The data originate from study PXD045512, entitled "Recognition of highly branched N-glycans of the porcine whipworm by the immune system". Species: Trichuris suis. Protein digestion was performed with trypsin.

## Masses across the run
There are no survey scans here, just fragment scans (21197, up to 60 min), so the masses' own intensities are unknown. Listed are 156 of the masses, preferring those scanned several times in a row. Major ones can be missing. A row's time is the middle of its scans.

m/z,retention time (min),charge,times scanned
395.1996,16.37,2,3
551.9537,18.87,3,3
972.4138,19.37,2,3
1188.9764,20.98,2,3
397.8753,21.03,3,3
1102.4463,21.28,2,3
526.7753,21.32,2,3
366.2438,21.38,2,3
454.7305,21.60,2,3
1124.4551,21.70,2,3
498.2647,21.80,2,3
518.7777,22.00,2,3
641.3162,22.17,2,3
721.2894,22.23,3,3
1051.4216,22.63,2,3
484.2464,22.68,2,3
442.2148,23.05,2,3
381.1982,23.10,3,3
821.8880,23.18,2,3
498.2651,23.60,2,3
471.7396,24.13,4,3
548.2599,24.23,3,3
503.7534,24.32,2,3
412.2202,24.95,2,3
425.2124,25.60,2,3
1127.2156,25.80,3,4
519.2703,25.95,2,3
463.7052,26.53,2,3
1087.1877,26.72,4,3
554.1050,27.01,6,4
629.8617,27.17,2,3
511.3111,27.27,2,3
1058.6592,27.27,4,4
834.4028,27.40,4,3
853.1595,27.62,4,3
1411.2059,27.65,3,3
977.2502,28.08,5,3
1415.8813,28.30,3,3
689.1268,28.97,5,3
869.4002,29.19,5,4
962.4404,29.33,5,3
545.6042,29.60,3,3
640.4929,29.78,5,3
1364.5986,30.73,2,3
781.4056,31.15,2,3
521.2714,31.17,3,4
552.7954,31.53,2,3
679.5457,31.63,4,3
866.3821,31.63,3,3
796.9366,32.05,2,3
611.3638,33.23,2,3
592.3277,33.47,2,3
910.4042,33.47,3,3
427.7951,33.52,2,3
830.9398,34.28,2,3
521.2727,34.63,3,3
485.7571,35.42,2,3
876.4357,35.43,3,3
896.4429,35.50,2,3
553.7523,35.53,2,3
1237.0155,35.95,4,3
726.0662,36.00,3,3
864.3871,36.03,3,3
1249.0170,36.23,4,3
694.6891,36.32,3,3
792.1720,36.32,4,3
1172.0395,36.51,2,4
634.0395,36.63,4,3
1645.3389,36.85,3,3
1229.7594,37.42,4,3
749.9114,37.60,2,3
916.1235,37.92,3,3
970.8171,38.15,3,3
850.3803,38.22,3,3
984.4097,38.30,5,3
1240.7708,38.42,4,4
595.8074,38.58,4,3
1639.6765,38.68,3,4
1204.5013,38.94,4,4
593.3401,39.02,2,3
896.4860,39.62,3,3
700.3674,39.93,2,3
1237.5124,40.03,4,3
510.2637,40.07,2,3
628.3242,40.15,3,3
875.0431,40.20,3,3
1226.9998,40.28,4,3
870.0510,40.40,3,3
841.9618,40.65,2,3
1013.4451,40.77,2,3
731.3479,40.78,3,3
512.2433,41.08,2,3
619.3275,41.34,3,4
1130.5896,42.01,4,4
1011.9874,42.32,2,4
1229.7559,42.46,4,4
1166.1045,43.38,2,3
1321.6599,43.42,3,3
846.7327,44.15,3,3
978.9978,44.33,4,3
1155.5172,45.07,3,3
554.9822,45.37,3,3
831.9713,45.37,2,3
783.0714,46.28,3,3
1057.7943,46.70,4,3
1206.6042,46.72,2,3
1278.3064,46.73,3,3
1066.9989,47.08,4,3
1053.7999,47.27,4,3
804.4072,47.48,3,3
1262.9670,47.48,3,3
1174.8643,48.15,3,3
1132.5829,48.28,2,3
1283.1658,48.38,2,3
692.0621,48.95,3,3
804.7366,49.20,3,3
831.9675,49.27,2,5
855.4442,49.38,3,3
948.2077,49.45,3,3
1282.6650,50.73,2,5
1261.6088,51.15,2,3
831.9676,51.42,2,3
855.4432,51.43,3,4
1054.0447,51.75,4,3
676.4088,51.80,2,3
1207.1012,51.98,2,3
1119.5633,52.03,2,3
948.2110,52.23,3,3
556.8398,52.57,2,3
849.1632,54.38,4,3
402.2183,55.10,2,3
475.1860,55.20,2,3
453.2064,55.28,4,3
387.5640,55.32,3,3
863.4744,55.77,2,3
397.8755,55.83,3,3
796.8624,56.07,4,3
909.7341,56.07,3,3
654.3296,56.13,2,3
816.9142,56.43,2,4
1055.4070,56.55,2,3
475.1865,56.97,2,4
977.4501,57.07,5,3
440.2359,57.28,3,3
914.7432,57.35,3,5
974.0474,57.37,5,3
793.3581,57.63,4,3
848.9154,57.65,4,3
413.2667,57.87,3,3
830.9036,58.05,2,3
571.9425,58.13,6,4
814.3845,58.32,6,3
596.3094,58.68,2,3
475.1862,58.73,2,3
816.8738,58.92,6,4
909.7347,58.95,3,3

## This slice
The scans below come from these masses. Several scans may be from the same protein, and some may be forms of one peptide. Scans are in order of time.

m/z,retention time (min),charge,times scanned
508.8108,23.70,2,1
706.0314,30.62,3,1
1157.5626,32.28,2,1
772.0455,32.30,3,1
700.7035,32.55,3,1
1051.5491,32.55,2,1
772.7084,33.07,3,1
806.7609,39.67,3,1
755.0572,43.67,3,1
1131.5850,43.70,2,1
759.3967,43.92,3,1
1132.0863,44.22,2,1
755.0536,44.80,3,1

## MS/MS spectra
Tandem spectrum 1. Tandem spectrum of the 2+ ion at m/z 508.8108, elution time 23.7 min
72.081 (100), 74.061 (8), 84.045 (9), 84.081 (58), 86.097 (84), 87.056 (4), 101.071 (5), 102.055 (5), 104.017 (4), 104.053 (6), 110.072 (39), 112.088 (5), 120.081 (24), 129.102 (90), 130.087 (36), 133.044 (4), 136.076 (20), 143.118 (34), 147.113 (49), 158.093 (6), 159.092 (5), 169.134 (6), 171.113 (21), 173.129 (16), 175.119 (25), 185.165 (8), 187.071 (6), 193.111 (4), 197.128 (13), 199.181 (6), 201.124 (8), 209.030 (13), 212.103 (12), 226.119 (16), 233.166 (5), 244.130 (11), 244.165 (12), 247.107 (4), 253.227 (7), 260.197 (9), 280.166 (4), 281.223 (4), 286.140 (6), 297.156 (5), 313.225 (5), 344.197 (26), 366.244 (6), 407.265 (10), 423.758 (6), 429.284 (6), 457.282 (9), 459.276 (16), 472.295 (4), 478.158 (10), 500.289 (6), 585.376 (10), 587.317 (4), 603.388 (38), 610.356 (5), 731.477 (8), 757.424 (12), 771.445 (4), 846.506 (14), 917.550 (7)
Peptide: VADKPVFIK - 99%
Source protein: Transthyretin-like family protein (M513_02169, A0A085MI66)
Assignments:
72.081	imm. V
84.081	imm. K-NH3
86.097	imm. L/I
120.081	imm. F
129.102	y(1)-H2O
130.087	y(1)-NH3
143.118	a(2)
147.113	y(1)
169.134	internal PV-CO
171.113	b(2)
187.071	internal AD
197.128	internal PV
244.130	internal DK
260.197	y(2)
286.140	b(3)
344.197	internal PVF
366.244	y(6)²⁺
407.265	y(3)
423.758	y(7)²⁺
457.282	internal PVFI
459.276	y(8)²⁺
472.295	internal KPVF
603.388	y(5)
610.356	b(6)
731.477	y(6)
757.424	b(7)
846.506	y(7)
917.550	y(8)

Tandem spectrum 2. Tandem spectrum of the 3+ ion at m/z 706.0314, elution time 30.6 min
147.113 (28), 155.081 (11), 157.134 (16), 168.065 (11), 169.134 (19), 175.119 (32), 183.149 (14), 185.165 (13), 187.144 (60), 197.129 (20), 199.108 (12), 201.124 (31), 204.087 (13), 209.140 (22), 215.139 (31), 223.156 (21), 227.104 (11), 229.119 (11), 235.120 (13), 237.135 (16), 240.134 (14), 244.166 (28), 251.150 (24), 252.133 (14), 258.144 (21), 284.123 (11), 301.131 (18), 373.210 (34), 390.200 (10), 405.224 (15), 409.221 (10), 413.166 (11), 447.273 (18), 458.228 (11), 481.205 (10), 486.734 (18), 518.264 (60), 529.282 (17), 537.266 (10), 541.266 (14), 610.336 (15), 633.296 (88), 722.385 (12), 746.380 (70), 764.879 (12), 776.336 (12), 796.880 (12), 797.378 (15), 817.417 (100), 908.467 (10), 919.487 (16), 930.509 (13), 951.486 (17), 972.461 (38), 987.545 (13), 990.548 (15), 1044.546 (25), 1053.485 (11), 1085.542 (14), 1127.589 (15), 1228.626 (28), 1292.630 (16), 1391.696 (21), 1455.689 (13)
Peptide: ITPVIHYTM(ox)GGIAIDNQTR - 99%
Source protein: fumarate reductase (NADH) (M513_05825, A0A085NAE4)
Assignments:
175.119	y(1)
187.144	a(2)
197.129	b(2)-H2O
199.108	internal TP
201.124	internal ID-CO
215.139	b(2)
223.156	internal IH-CO
229.119	internal ID
251.150	internal IH
301.131	internal HY
447.273	internal PVIH
518.264	y(4)
610.336	internal PVIHY
633.296	y(5)
746.380	y(6)
764.879	y(14)-CH4SO²⁺
796.880	y(14)²⁺
797.378	y(14)²⁺ M+1
817.417	y(7)
919.487	y(17)-CH4SO²⁺
930.509	y(8)
951.486	y(17)²⁺
1044.546	y(10)
1127.589	y(11)-CH4SO
1228.626	y(12)-CH4SO
1292.630	y(12)
1391.696	y(13)-CH4SO
1455.689	y(13)

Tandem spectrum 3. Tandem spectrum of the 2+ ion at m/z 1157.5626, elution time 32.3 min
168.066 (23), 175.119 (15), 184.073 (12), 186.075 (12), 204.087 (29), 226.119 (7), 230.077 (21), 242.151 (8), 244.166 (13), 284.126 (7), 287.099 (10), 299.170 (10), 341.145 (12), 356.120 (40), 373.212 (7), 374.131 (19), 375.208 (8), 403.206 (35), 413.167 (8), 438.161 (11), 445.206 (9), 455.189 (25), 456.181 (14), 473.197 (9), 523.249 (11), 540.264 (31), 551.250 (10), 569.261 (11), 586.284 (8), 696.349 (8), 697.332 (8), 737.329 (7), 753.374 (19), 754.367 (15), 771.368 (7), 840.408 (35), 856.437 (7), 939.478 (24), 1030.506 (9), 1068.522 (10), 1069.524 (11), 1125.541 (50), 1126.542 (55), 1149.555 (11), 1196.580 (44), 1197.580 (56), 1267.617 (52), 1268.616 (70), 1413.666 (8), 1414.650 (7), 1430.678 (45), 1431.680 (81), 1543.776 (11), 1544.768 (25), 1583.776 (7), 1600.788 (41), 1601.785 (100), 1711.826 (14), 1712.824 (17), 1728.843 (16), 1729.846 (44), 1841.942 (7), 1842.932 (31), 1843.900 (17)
Peptide: NDGSVLQGLYAAGEVSGGVHGGNR - 99%
Source protein: fumarate reductase (NADH) (M513_05825, A0A085NAE4)
Assignments:
175.119	y(1)
230.077	b(2)
242.151	internal LQ
287.099	b(3)
299.170	internal LQG
356.120	b(4)-H2O
374.131	b(4)
403.206	y(4)
445.206	a(5)
455.189	b(5)-H2O
473.197	b(5)
540.264	y(5)
569.261	b(6)-NH3
586.284	b(6)
696.349	y(7)
753.374	y(8)
771.368	b(8)
840.408	y(9)
939.478	y(10)
1068.522	y(11)
1069.524	y(11) M+1
1125.541	y(12)
1126.542	y(12) M+1
1196.580	y(13)
1197.580	y(13) M+1
1267.617	y(14)
1268.616	y(14) M+1
1430.678	y(15)
1543.776	y(16)
1600.788	y(17)
1711.826	y(18)-NH3
1712.824	y(18)-NH3 M+1
1728.843	y(18)
1841.942	y(19)

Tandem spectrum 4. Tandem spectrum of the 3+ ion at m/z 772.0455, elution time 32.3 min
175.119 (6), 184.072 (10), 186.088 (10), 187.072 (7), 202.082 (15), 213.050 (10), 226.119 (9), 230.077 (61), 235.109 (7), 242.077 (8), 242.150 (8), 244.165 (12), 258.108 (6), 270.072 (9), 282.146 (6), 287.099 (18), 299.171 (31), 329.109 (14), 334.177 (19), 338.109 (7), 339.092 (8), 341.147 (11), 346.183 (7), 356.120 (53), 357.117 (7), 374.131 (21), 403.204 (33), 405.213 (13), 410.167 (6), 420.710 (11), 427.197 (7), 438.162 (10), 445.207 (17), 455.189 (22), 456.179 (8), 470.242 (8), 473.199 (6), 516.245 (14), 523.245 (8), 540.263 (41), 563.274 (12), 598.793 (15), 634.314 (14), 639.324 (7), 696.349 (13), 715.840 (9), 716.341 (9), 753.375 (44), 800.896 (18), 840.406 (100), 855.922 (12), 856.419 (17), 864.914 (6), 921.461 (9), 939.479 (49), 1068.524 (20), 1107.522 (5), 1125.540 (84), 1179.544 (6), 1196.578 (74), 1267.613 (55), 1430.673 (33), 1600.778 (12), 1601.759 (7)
The same neutral mass as scan 3, in a different charge state and at about the same time. The peaks in common include that scan's y(9), y(10), y(11), y(12), y(13), y(14), y(15) and y(17).
Peptide: NDGSVLQGLYAAGEVSGGVHGGNR - 99%
Source protein: fumarate reductase (NADH) (M513_05825, A0A085NAE4)
Assignments:
175.119	y(1)
186.088	internal QG
187.072	internal GE
202.082	a(2)
213.050	b(2)-NH3
230.077	b(2)
235.109	internal YA
242.150	internal LQ
258.108	internal AGE
270.072	b(3)-NH3
287.099	b(3)
299.171	internal LQG
334.177	internal GLY
346.183	y(3)
356.120	b(4)-H2O
374.131	b(4)
403.204	y(4)
405.213	internal GLYA
420.710	y(9)²⁺
445.207	a(5)
455.189	b(5)-H2O
470.242	y(10)²⁺
473.199	b(5)
540.263	y(5)
563.274	y(12)²⁺
598.793	y(13)²⁺
634.314	y(14)²⁺
696.349	y(7)
715.840	y(15)²⁺
716.341	y(15)²⁺ M+1
753.375	y(8)
800.896	y(17)²⁺
840.406	y(9)
855.922	y(18)-H2O²⁺
856.419	y(18)-H2O²⁺ M+1
921.461	y(19)²⁺
939.479	y(10)
1068.524	y(11)
1107.522	y(12)-H2O
1125.540	y(12)
1179.544	y(13)-NH3
1196.578	y(13)
1267.613	y(14)
1430.673	y(15)
1600.778	y(17)

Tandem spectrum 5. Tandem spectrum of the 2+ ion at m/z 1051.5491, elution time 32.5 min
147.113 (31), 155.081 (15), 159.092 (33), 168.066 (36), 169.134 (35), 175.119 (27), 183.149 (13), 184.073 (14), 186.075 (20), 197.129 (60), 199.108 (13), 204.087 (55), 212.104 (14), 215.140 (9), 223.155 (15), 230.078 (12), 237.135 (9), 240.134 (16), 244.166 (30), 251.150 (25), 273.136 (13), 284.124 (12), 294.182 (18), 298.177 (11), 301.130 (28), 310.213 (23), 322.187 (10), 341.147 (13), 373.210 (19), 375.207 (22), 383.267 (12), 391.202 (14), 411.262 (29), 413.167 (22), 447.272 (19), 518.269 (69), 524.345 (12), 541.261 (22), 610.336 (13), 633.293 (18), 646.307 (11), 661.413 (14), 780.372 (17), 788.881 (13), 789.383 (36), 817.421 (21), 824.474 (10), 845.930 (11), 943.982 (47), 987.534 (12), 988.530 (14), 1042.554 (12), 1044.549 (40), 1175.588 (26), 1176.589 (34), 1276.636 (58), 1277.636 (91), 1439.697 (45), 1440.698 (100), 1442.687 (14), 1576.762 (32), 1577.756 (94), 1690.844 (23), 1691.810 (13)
Peptide: ITPVIHYTMGGIAIDNQTR at M+2 - 99%
Source protein: fumarate reductase (NADH) (M513_05825, A0A085NAE4)
Assignments:
175.119	y(1)
197.129	b(2)-H2O
215.140	b(2)
294.182	b(3)-H2O
298.177	internal TPV
310.213	internal PVI
383.267	a(4)
411.262	b(4)
447.272	internal PVIH
518.269	y(4)
524.345	b(5)
610.336	internal PVIHY
633.293	y(5)
661.413	b(6)
780.372	y(14)-NH3²⁺
788.881	y(14)²⁺
789.383	y(14)²⁺ M+1
817.421	y(7)
824.474	b(7)
987.534	y(9)
988.530	y(9) M+1
1044.549	y(10)
1175.588	y(11)
1176.589	y(11) M+1
1276.636	y(12)
1277.636	y(12) M+1
1439.697	y(13)
1440.698	y(13) M+1
1576.762	y(14)
1577.756	y(14) M+1

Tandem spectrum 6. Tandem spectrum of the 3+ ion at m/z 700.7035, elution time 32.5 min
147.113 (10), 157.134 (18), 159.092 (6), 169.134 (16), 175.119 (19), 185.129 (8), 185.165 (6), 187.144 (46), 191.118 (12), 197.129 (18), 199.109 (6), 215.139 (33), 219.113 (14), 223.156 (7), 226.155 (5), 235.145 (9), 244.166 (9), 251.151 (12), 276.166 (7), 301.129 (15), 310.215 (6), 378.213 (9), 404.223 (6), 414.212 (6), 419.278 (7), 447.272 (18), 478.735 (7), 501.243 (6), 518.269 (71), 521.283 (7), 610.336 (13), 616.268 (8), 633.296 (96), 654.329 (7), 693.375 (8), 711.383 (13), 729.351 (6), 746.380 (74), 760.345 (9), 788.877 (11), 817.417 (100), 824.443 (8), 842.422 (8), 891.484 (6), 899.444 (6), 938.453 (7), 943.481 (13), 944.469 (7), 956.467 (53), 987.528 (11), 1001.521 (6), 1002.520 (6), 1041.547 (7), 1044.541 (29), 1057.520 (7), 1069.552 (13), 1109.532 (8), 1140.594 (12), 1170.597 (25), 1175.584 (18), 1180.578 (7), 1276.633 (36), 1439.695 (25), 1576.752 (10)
Compared with scan 2, the neutral mass is about 15.98 Da lighter. Shared peaks include that scan's b(2), y(1), y(4), y(5), y(6), y(7) and y(10). Moved by the same mass, divided by the ion's charge: that scan's y(12) to 1276.633, y(13) to 1439.695, y(14)²⁺ to 788.877, y(17)²⁺ to 943.481.
Peptide: ITPVIHYTMGGIAIDNQTR - 99%
Source protein: fumarate reductase (NADH) (M513_05825, A0A085NAE4)
Assignments:
157.134	internal IA-CO
175.119	y(1)
185.129	internal IA
187.144	a(2)
197.129	b(2)-H2O
199.109	internal TP
215.139	b(2)
223.156	internal IH-CO
251.151	internal IH
276.166	y(2)
301.129	internal HY
310.215	internal PVI
404.223	y(3)
414.212	internal IHY
447.272	internal PVIH
501.243	y(4)-NH3
518.269	y(4)
610.336	internal PVIHY
616.268	y(5)-NH3
633.296	y(5)
711.383	internal PVIHYT
729.351	y(6)-NH3
746.380	y(6)
788.877	y(14)²⁺
817.417	y(7)
943.481	y(17)²⁺
987.528	y(9)
1044.541	y(10)
1170.597	b(11)
1175.584	y(11)
1276.633	y(12)
1439.695	y(13)
1576.752	y(14)

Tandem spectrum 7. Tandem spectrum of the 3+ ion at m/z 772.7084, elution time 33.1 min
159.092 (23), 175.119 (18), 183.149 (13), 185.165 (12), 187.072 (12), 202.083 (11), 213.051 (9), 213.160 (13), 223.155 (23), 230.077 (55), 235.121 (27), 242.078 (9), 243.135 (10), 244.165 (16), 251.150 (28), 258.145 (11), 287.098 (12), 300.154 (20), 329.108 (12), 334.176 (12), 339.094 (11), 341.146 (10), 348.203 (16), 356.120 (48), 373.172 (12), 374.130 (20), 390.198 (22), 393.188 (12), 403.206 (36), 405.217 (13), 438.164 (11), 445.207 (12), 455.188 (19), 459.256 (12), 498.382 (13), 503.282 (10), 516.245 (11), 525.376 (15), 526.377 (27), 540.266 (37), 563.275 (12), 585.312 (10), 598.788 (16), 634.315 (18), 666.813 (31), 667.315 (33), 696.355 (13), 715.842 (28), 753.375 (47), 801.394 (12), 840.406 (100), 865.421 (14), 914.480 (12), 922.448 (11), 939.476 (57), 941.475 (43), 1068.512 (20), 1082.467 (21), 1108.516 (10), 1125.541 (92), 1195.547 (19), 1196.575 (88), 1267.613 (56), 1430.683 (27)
Peptide: NDGSVLQ(deam)GLYAAGEVSGGVHGGNR at M+1 - 70%; NDGSVLQGLYAAGEVSGGVHGGNR at M+2 - 15%
A deamidated peptide is hard to tell from a heavier isotope of the unmodified one.
Source protein: fumarate reductase (NADH) (M513_05825, A0A085NAE4)
Assignments, assuming the first:
175.119	y(1)
185.165	internal VL-CO
187.072	internal Q(deam)G
202.083	a(2)
213.051	b(2)-NH3
213.160	internal VL
230.077	b(2)
243.135	internal LQ(deam)
287.098	b(3)
300.154	internal LQ(deam)G
334.176	internal GLY
356.120	b(4)-H2O
373.172	internal GEVS
374.130	b(4)
403.206	y(4)
405.217	internal GLYA
455.188	b(5)-H2O
540.266	y(5)
563.275	y(12)²⁺
598.788	y(13)²⁺
634.315	y(14)²⁺
696.355	y(7)
715.842	y(15)²⁺
753.375	y(8)
840.406	y(9)
865.421	y(18)²⁺
922.448	y(10)-NH3
939.476	y(10)
1068.512	y(11)
1108.516	y(12)-NH3
1125.541	y(12)
1196.575	y(13)
1267.613	y(14)
1430.683	y(15)

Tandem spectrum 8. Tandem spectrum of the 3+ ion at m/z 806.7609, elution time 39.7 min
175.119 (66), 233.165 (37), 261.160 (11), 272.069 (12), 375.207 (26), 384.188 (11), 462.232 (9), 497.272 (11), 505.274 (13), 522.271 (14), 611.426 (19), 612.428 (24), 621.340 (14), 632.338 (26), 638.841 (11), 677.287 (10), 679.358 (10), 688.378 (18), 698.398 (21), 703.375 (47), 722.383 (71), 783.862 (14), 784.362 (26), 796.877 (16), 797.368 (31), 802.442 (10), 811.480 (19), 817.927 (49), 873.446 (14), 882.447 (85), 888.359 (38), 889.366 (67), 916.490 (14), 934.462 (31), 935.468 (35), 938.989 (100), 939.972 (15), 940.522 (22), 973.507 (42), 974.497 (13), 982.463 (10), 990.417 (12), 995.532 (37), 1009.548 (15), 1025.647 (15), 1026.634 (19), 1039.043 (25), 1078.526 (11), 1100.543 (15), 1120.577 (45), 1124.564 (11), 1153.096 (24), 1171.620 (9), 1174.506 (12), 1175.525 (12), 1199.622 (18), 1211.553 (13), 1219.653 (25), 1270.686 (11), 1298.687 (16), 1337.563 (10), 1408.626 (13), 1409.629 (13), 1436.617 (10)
Peptide: LGGNSLLEC(cam)VVFGNVAGLEASRR - 90%
Source protein: fumarate reductase (NADH) (M513_05825, A0A085NAE4)
Assignments:
175.119	y(1)
638.841	y(12)²⁺
688.378	y(13)²⁺
817.927	y(15)²⁺
873.446	y(16)-H2O²⁺
882.447	y(16)²⁺
938.989	y(17)²⁺
995.532	y(18)²⁺
1039.043	y(19)²⁺
1153.096	y(22)²⁺

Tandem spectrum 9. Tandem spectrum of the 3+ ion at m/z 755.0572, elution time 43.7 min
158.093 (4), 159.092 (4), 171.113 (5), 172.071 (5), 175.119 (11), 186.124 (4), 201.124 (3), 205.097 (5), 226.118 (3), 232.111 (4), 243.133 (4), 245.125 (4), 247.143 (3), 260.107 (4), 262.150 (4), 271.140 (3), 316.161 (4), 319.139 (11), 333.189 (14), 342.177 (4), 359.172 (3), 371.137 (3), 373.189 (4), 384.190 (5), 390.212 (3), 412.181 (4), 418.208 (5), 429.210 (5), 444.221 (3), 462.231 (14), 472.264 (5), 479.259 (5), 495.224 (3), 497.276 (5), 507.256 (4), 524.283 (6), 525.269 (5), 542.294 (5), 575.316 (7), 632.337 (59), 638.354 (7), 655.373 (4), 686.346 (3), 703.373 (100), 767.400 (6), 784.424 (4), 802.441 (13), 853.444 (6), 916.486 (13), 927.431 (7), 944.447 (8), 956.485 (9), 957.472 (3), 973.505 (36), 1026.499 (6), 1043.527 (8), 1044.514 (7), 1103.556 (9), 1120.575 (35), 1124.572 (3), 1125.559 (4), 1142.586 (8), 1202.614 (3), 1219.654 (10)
Peptide: LGGNSLLEC(cam)VVFGNVAGLEASR at M+1 - 99%
Source protein: fumarate reductase (NADH) (M513_05825, A0A085NAE4)
Assignments:
158.093	y(1)-NH3
171.113	b(2)
172.071	internal GN
175.119	y(1)
201.124	internal SL
205.097	internal FG
232.111	internal C(cam)V-CO
243.133	internal LE
245.125	y(2)-NH3
247.143	internal VF
260.107	internal C(cam)V
262.150	y(2)
271.140	internal GNV
316.161	y(3)-NH3
319.139	internal FGN
333.189	y(3)
342.177	b(4)
412.181	b(5)-NH3
418.208	internal VFGN
429.210	b(5)
444.221	y(4)-H2O
462.231	y(4)
524.283	b(6)-H2O
525.269	b(6)-NH3
542.294	b(6)
575.316	y(5)
632.337	y(6)
638.354	b(7)-NH3
655.373	b(7)
686.346	y(7)-NH3
703.373	y(7)
767.400	b(8)-NH3
784.424	b(8)
802.441	y(8)
916.486	y(9)
927.431	b(9)-NH3
944.447	b(9)
956.485	y(10)-NH3
973.505	y(10)
1026.499	b(10)-NH3
1043.527	b(10)
1103.556	y(11)-NH3
1120.575	y(11)
1124.572	b(11)-H2O
1125.559	b(11)-NH3
1142.586	b(11)
1202.614	y(12)-NH3
1219.654	y(12)

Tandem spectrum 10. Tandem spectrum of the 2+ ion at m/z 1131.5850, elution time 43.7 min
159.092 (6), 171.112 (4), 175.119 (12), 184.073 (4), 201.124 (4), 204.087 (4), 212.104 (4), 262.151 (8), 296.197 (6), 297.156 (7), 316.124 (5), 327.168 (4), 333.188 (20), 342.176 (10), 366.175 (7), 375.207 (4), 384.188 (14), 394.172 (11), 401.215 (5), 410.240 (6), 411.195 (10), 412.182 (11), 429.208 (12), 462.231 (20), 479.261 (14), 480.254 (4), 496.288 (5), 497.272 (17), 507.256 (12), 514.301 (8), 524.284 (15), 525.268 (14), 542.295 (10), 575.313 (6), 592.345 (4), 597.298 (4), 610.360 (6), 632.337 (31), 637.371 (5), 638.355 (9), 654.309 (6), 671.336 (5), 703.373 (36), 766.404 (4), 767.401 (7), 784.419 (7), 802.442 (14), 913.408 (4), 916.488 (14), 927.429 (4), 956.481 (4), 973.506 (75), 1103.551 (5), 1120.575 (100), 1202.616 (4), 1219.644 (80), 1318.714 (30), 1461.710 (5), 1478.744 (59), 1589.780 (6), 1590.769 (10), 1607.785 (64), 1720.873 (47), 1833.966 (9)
Peptide: LGGNSLLEC(cam)VVFGNVAGLEASR - 99%
Source protein: fumarate reductase (NADH) (M513_05825, A0A085NAE4)
Assignments:
171.112	b(2)
175.119	y(1)
201.124	internal SL
262.151	y(2)
316.124	internal GGNS
333.188	y(3)
342.176	b(4)
401.215	a(5)
411.195	b(5)-H2O
412.182	b(5)-NH3
429.208	b(5)
462.231	y(4)
514.301	a(6)
524.284	b(6)-H2O
525.268	b(6)-NH3
542.295	b(6)
575.313	y(5)
632.337	y(6)
637.371	b(7)-H2O
638.355	b(7)-NH3
703.373	y(7)
766.404	b(8)-H2O
767.401	b(8)-NH3
784.419	b(8)
802.442	y(8)
916.488	y(9)
927.429	b(9)-NH3
956.481	y(10)-NH3
973.506	y(10)
1103.551	y(11)-NH3
1120.575	y(11)
1202.616	y(12)-NH3
1219.644	y(12)
1318.714	y(13)
1461.710	y(14)-NH3
1478.744	y(14)
1589.780	y(15)-H2O
1590.769	y(15)-NH3
1607.785	y(15)
1720.873	y(16)
1833.966	y(17)

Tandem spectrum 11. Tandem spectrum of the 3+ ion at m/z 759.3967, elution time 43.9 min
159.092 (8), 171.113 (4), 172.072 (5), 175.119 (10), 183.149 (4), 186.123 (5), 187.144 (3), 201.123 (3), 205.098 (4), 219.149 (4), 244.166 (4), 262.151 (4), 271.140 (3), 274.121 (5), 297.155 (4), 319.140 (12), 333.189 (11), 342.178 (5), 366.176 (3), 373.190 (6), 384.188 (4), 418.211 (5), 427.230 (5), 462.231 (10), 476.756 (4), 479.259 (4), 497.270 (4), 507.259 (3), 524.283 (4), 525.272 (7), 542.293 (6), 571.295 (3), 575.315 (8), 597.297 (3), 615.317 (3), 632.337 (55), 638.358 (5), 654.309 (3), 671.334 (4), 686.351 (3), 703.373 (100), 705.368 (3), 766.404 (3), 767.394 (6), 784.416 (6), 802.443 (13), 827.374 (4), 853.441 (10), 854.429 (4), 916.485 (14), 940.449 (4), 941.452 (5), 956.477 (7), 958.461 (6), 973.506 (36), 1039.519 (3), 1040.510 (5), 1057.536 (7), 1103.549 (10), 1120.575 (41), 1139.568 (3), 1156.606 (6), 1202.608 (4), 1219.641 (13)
Compared with scan 10, this peptide measures about 14.01 Da heavier. The peaks in common include scan 10's y(5), y(6), y(7), y(8), y(9), y(10), y(11) and y(12).
Peptide: LGGNSLLEC(pam)VVFGNVAGLEASR - 75%
Source protein: fumarate reductase (NADH) (M513_05825, A0A085NAE4), if the peptide is right
Assignments:
171.113	b(2)
172.072	internal GN
175.119	y(1)
201.123	internal SL
205.098	internal FG
262.151	y(2)
271.140	internal GNV
274.121	internal C(pam)V
319.140	internal FGN
333.189	y(3)
342.178	b(4)
373.190	internal C(pam)VV
418.211	internal VFGN
462.231	y(4)
524.283	b(6)-H2O
525.272	b(6)-NH3
542.293	b(6)
575.315	y(5)
632.337	y(6)
638.358	b(7)-NH3
686.351	y(7)-NH3
703.373	y(7)
766.404	b(8)-H2O
767.394	b(8)-NH3
784.416	b(8)
802.443	y(8)
916.485	y(9)
940.449	b(9)-H2O
956.477	y(10)-NH3
958.461	b(9)
973.506	y(10)
1039.519	b(10)-H2O
1040.510	b(10)-NH3
1057.536	b(10)
1103.549	y(11)-NH3
1120.575	y(11)
1139.568	b(11)-NH3
1156.606	b(11)
1202.608	y(12)-NH3
1219.641	y(12)

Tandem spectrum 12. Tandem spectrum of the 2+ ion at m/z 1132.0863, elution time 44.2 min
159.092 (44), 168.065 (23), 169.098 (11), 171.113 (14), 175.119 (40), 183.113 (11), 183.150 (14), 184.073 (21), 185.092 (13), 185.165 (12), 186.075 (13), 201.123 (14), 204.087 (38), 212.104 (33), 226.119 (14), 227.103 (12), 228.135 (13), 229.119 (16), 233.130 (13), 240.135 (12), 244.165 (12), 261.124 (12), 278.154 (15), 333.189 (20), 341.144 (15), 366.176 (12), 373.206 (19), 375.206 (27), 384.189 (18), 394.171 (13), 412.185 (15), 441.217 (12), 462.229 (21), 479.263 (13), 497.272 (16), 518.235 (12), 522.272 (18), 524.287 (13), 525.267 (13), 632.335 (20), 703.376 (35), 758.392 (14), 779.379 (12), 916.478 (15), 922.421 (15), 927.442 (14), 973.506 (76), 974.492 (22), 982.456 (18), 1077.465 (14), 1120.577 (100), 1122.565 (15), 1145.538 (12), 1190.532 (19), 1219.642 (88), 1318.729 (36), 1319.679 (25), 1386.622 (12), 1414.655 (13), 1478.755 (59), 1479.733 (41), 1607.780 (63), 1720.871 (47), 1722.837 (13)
Peptide: LGGNSLLEC(cam)VVFGNVAGLEASR at M+1 - 95%
Source protein: fumarate reductase (NADH) (M513_05825, A0A085NAE4)
Assignments:
171.113	b(2)
175.119	y(1)
183.113	internal SL-H2O
201.123	internal SL
228.135	b(3)
333.189	y(3)
412.185	b(5)-NH3
462.229	y(4)
524.287	b(6)-H2O
525.267	b(6)-NH3
632.335	y(6)
703.376	y(7)
916.478	y(9)
973.506	y(10)
1120.577	y(11)
1122.565	precursor-H2O²⁺
1219.642	y(12)
1318.729	y(13)
1478.755	y(14)
1607.780	y(15)
1720.871	y(16)

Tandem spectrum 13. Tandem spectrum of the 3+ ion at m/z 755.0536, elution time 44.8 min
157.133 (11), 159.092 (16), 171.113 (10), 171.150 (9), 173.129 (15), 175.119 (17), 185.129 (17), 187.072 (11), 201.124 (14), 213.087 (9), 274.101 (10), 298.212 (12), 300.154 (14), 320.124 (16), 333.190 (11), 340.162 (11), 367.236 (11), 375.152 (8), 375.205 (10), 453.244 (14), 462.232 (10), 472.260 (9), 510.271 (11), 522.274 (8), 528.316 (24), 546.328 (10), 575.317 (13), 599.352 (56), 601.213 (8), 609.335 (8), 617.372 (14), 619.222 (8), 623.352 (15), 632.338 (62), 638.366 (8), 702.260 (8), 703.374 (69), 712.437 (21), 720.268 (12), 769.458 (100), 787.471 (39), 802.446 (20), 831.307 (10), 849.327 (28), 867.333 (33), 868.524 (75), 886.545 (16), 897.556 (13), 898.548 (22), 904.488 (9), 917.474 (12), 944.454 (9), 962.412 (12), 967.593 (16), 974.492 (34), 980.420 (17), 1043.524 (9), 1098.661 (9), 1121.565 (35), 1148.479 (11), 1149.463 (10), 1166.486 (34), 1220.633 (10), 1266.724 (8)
Relative to scan 10, this peptide measures about 0.98 Da heavier. Shared peaks include that scan's b(2), y(1), y(3), y(4), y(5), y(6), y(7) and y(8). Shifted by that mass: scan 10's y(9) to 917.474, y(10) to 974.492, y(11) to 1121.565, y(12) to 1220.633.
Peptide: LGGNSLLEC(cam)VVFGN(deam)VAGLEASR - 99%
Source protein: fumarate reductase (NADH) (M513_05825, A0A085NAE4)
Assignments:
171.113	b(2)
175.119	y(1)
320.124	internal FGN(deam)
333.190	y(3)
462.232	y(4)
575.317	y(5)
632.338	y(6)
703.374	y(7)
802.446	y(8)
917.474	y(9)
944.454	b(9)
974.492	y(10)
1043.524	b(10)
1121.565	y(11)
1220.633	y(12)

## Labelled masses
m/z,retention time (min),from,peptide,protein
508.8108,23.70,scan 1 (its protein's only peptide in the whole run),VADKPVFIK,Transthyretin-like family protein (A0A085MI66) (rests on one peptide)
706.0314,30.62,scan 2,ITPVIHYTM(ox)GGIAIDNQTR,fumarate reductase (NADH) (A0A085NAE4)
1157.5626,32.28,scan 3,NDGSVLQGLYAAGEVSGGVHGGNR,fumarate reductase (NADH) (A0A085NAE4)
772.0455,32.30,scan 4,NDGSVLQGLYAAGEVSGGVHGGNR,fumarate reductase (NADH) (A0A085NAE4)
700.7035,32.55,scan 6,ITPVIHYTMGGIAIDNQTR,fumarate reductase (NADH) (A0A085NAE4)
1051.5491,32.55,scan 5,ITPVIHYTMGGIAIDNQTR at M+2,fumarate reductase (NADH) (A0A085NAE4)
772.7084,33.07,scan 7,NDGSVLQ(deam)GLYAAGEVSGGVHGGNR at M+1 (uncertain),fumarate reductase (NADH) (A0A085NAE4)
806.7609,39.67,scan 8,LGGNSLLEC(cam)VVFGNVAGLEASRR,fumarate reductase (NADH) (A0A085NAE4)
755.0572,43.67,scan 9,LGGNSLLEC(cam)VVFGNVAGLEASR at M+1,fumarate reductase (NADH) (A0A085NAE4)
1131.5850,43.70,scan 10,LGGNSLLEC(cam)VVFGNVAGLEASR,fumarate reductase (NADH) (A0A085NAE4)
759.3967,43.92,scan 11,LGGNSLLEC(pam)VVFGNVAGLEASR (uncertain),"fumarate reductase (NADH) (A0A085NAE4), if the peptide is right"
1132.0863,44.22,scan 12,LGGNSLLEC(cam)VVFGNVAGLEASR at M+1,fumarate reductase (NADH) (A0A085NAE4)
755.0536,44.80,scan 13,LGGNSLLEC(cam)VVFGN(deam)VAGLEASR,fumarate reductase (NADH) (A0A085NAE4)

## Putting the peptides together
- Scans 2, 3, 4, 5, 6, 7, 8, 9, 10, 12 and 13: 4 peptides of fumarate reductase (NADH) (M513_05825, A0A085NAE4). These scans cover residues 433-451 and 455-501 of its 510 residues. Scan 11 may belong here too.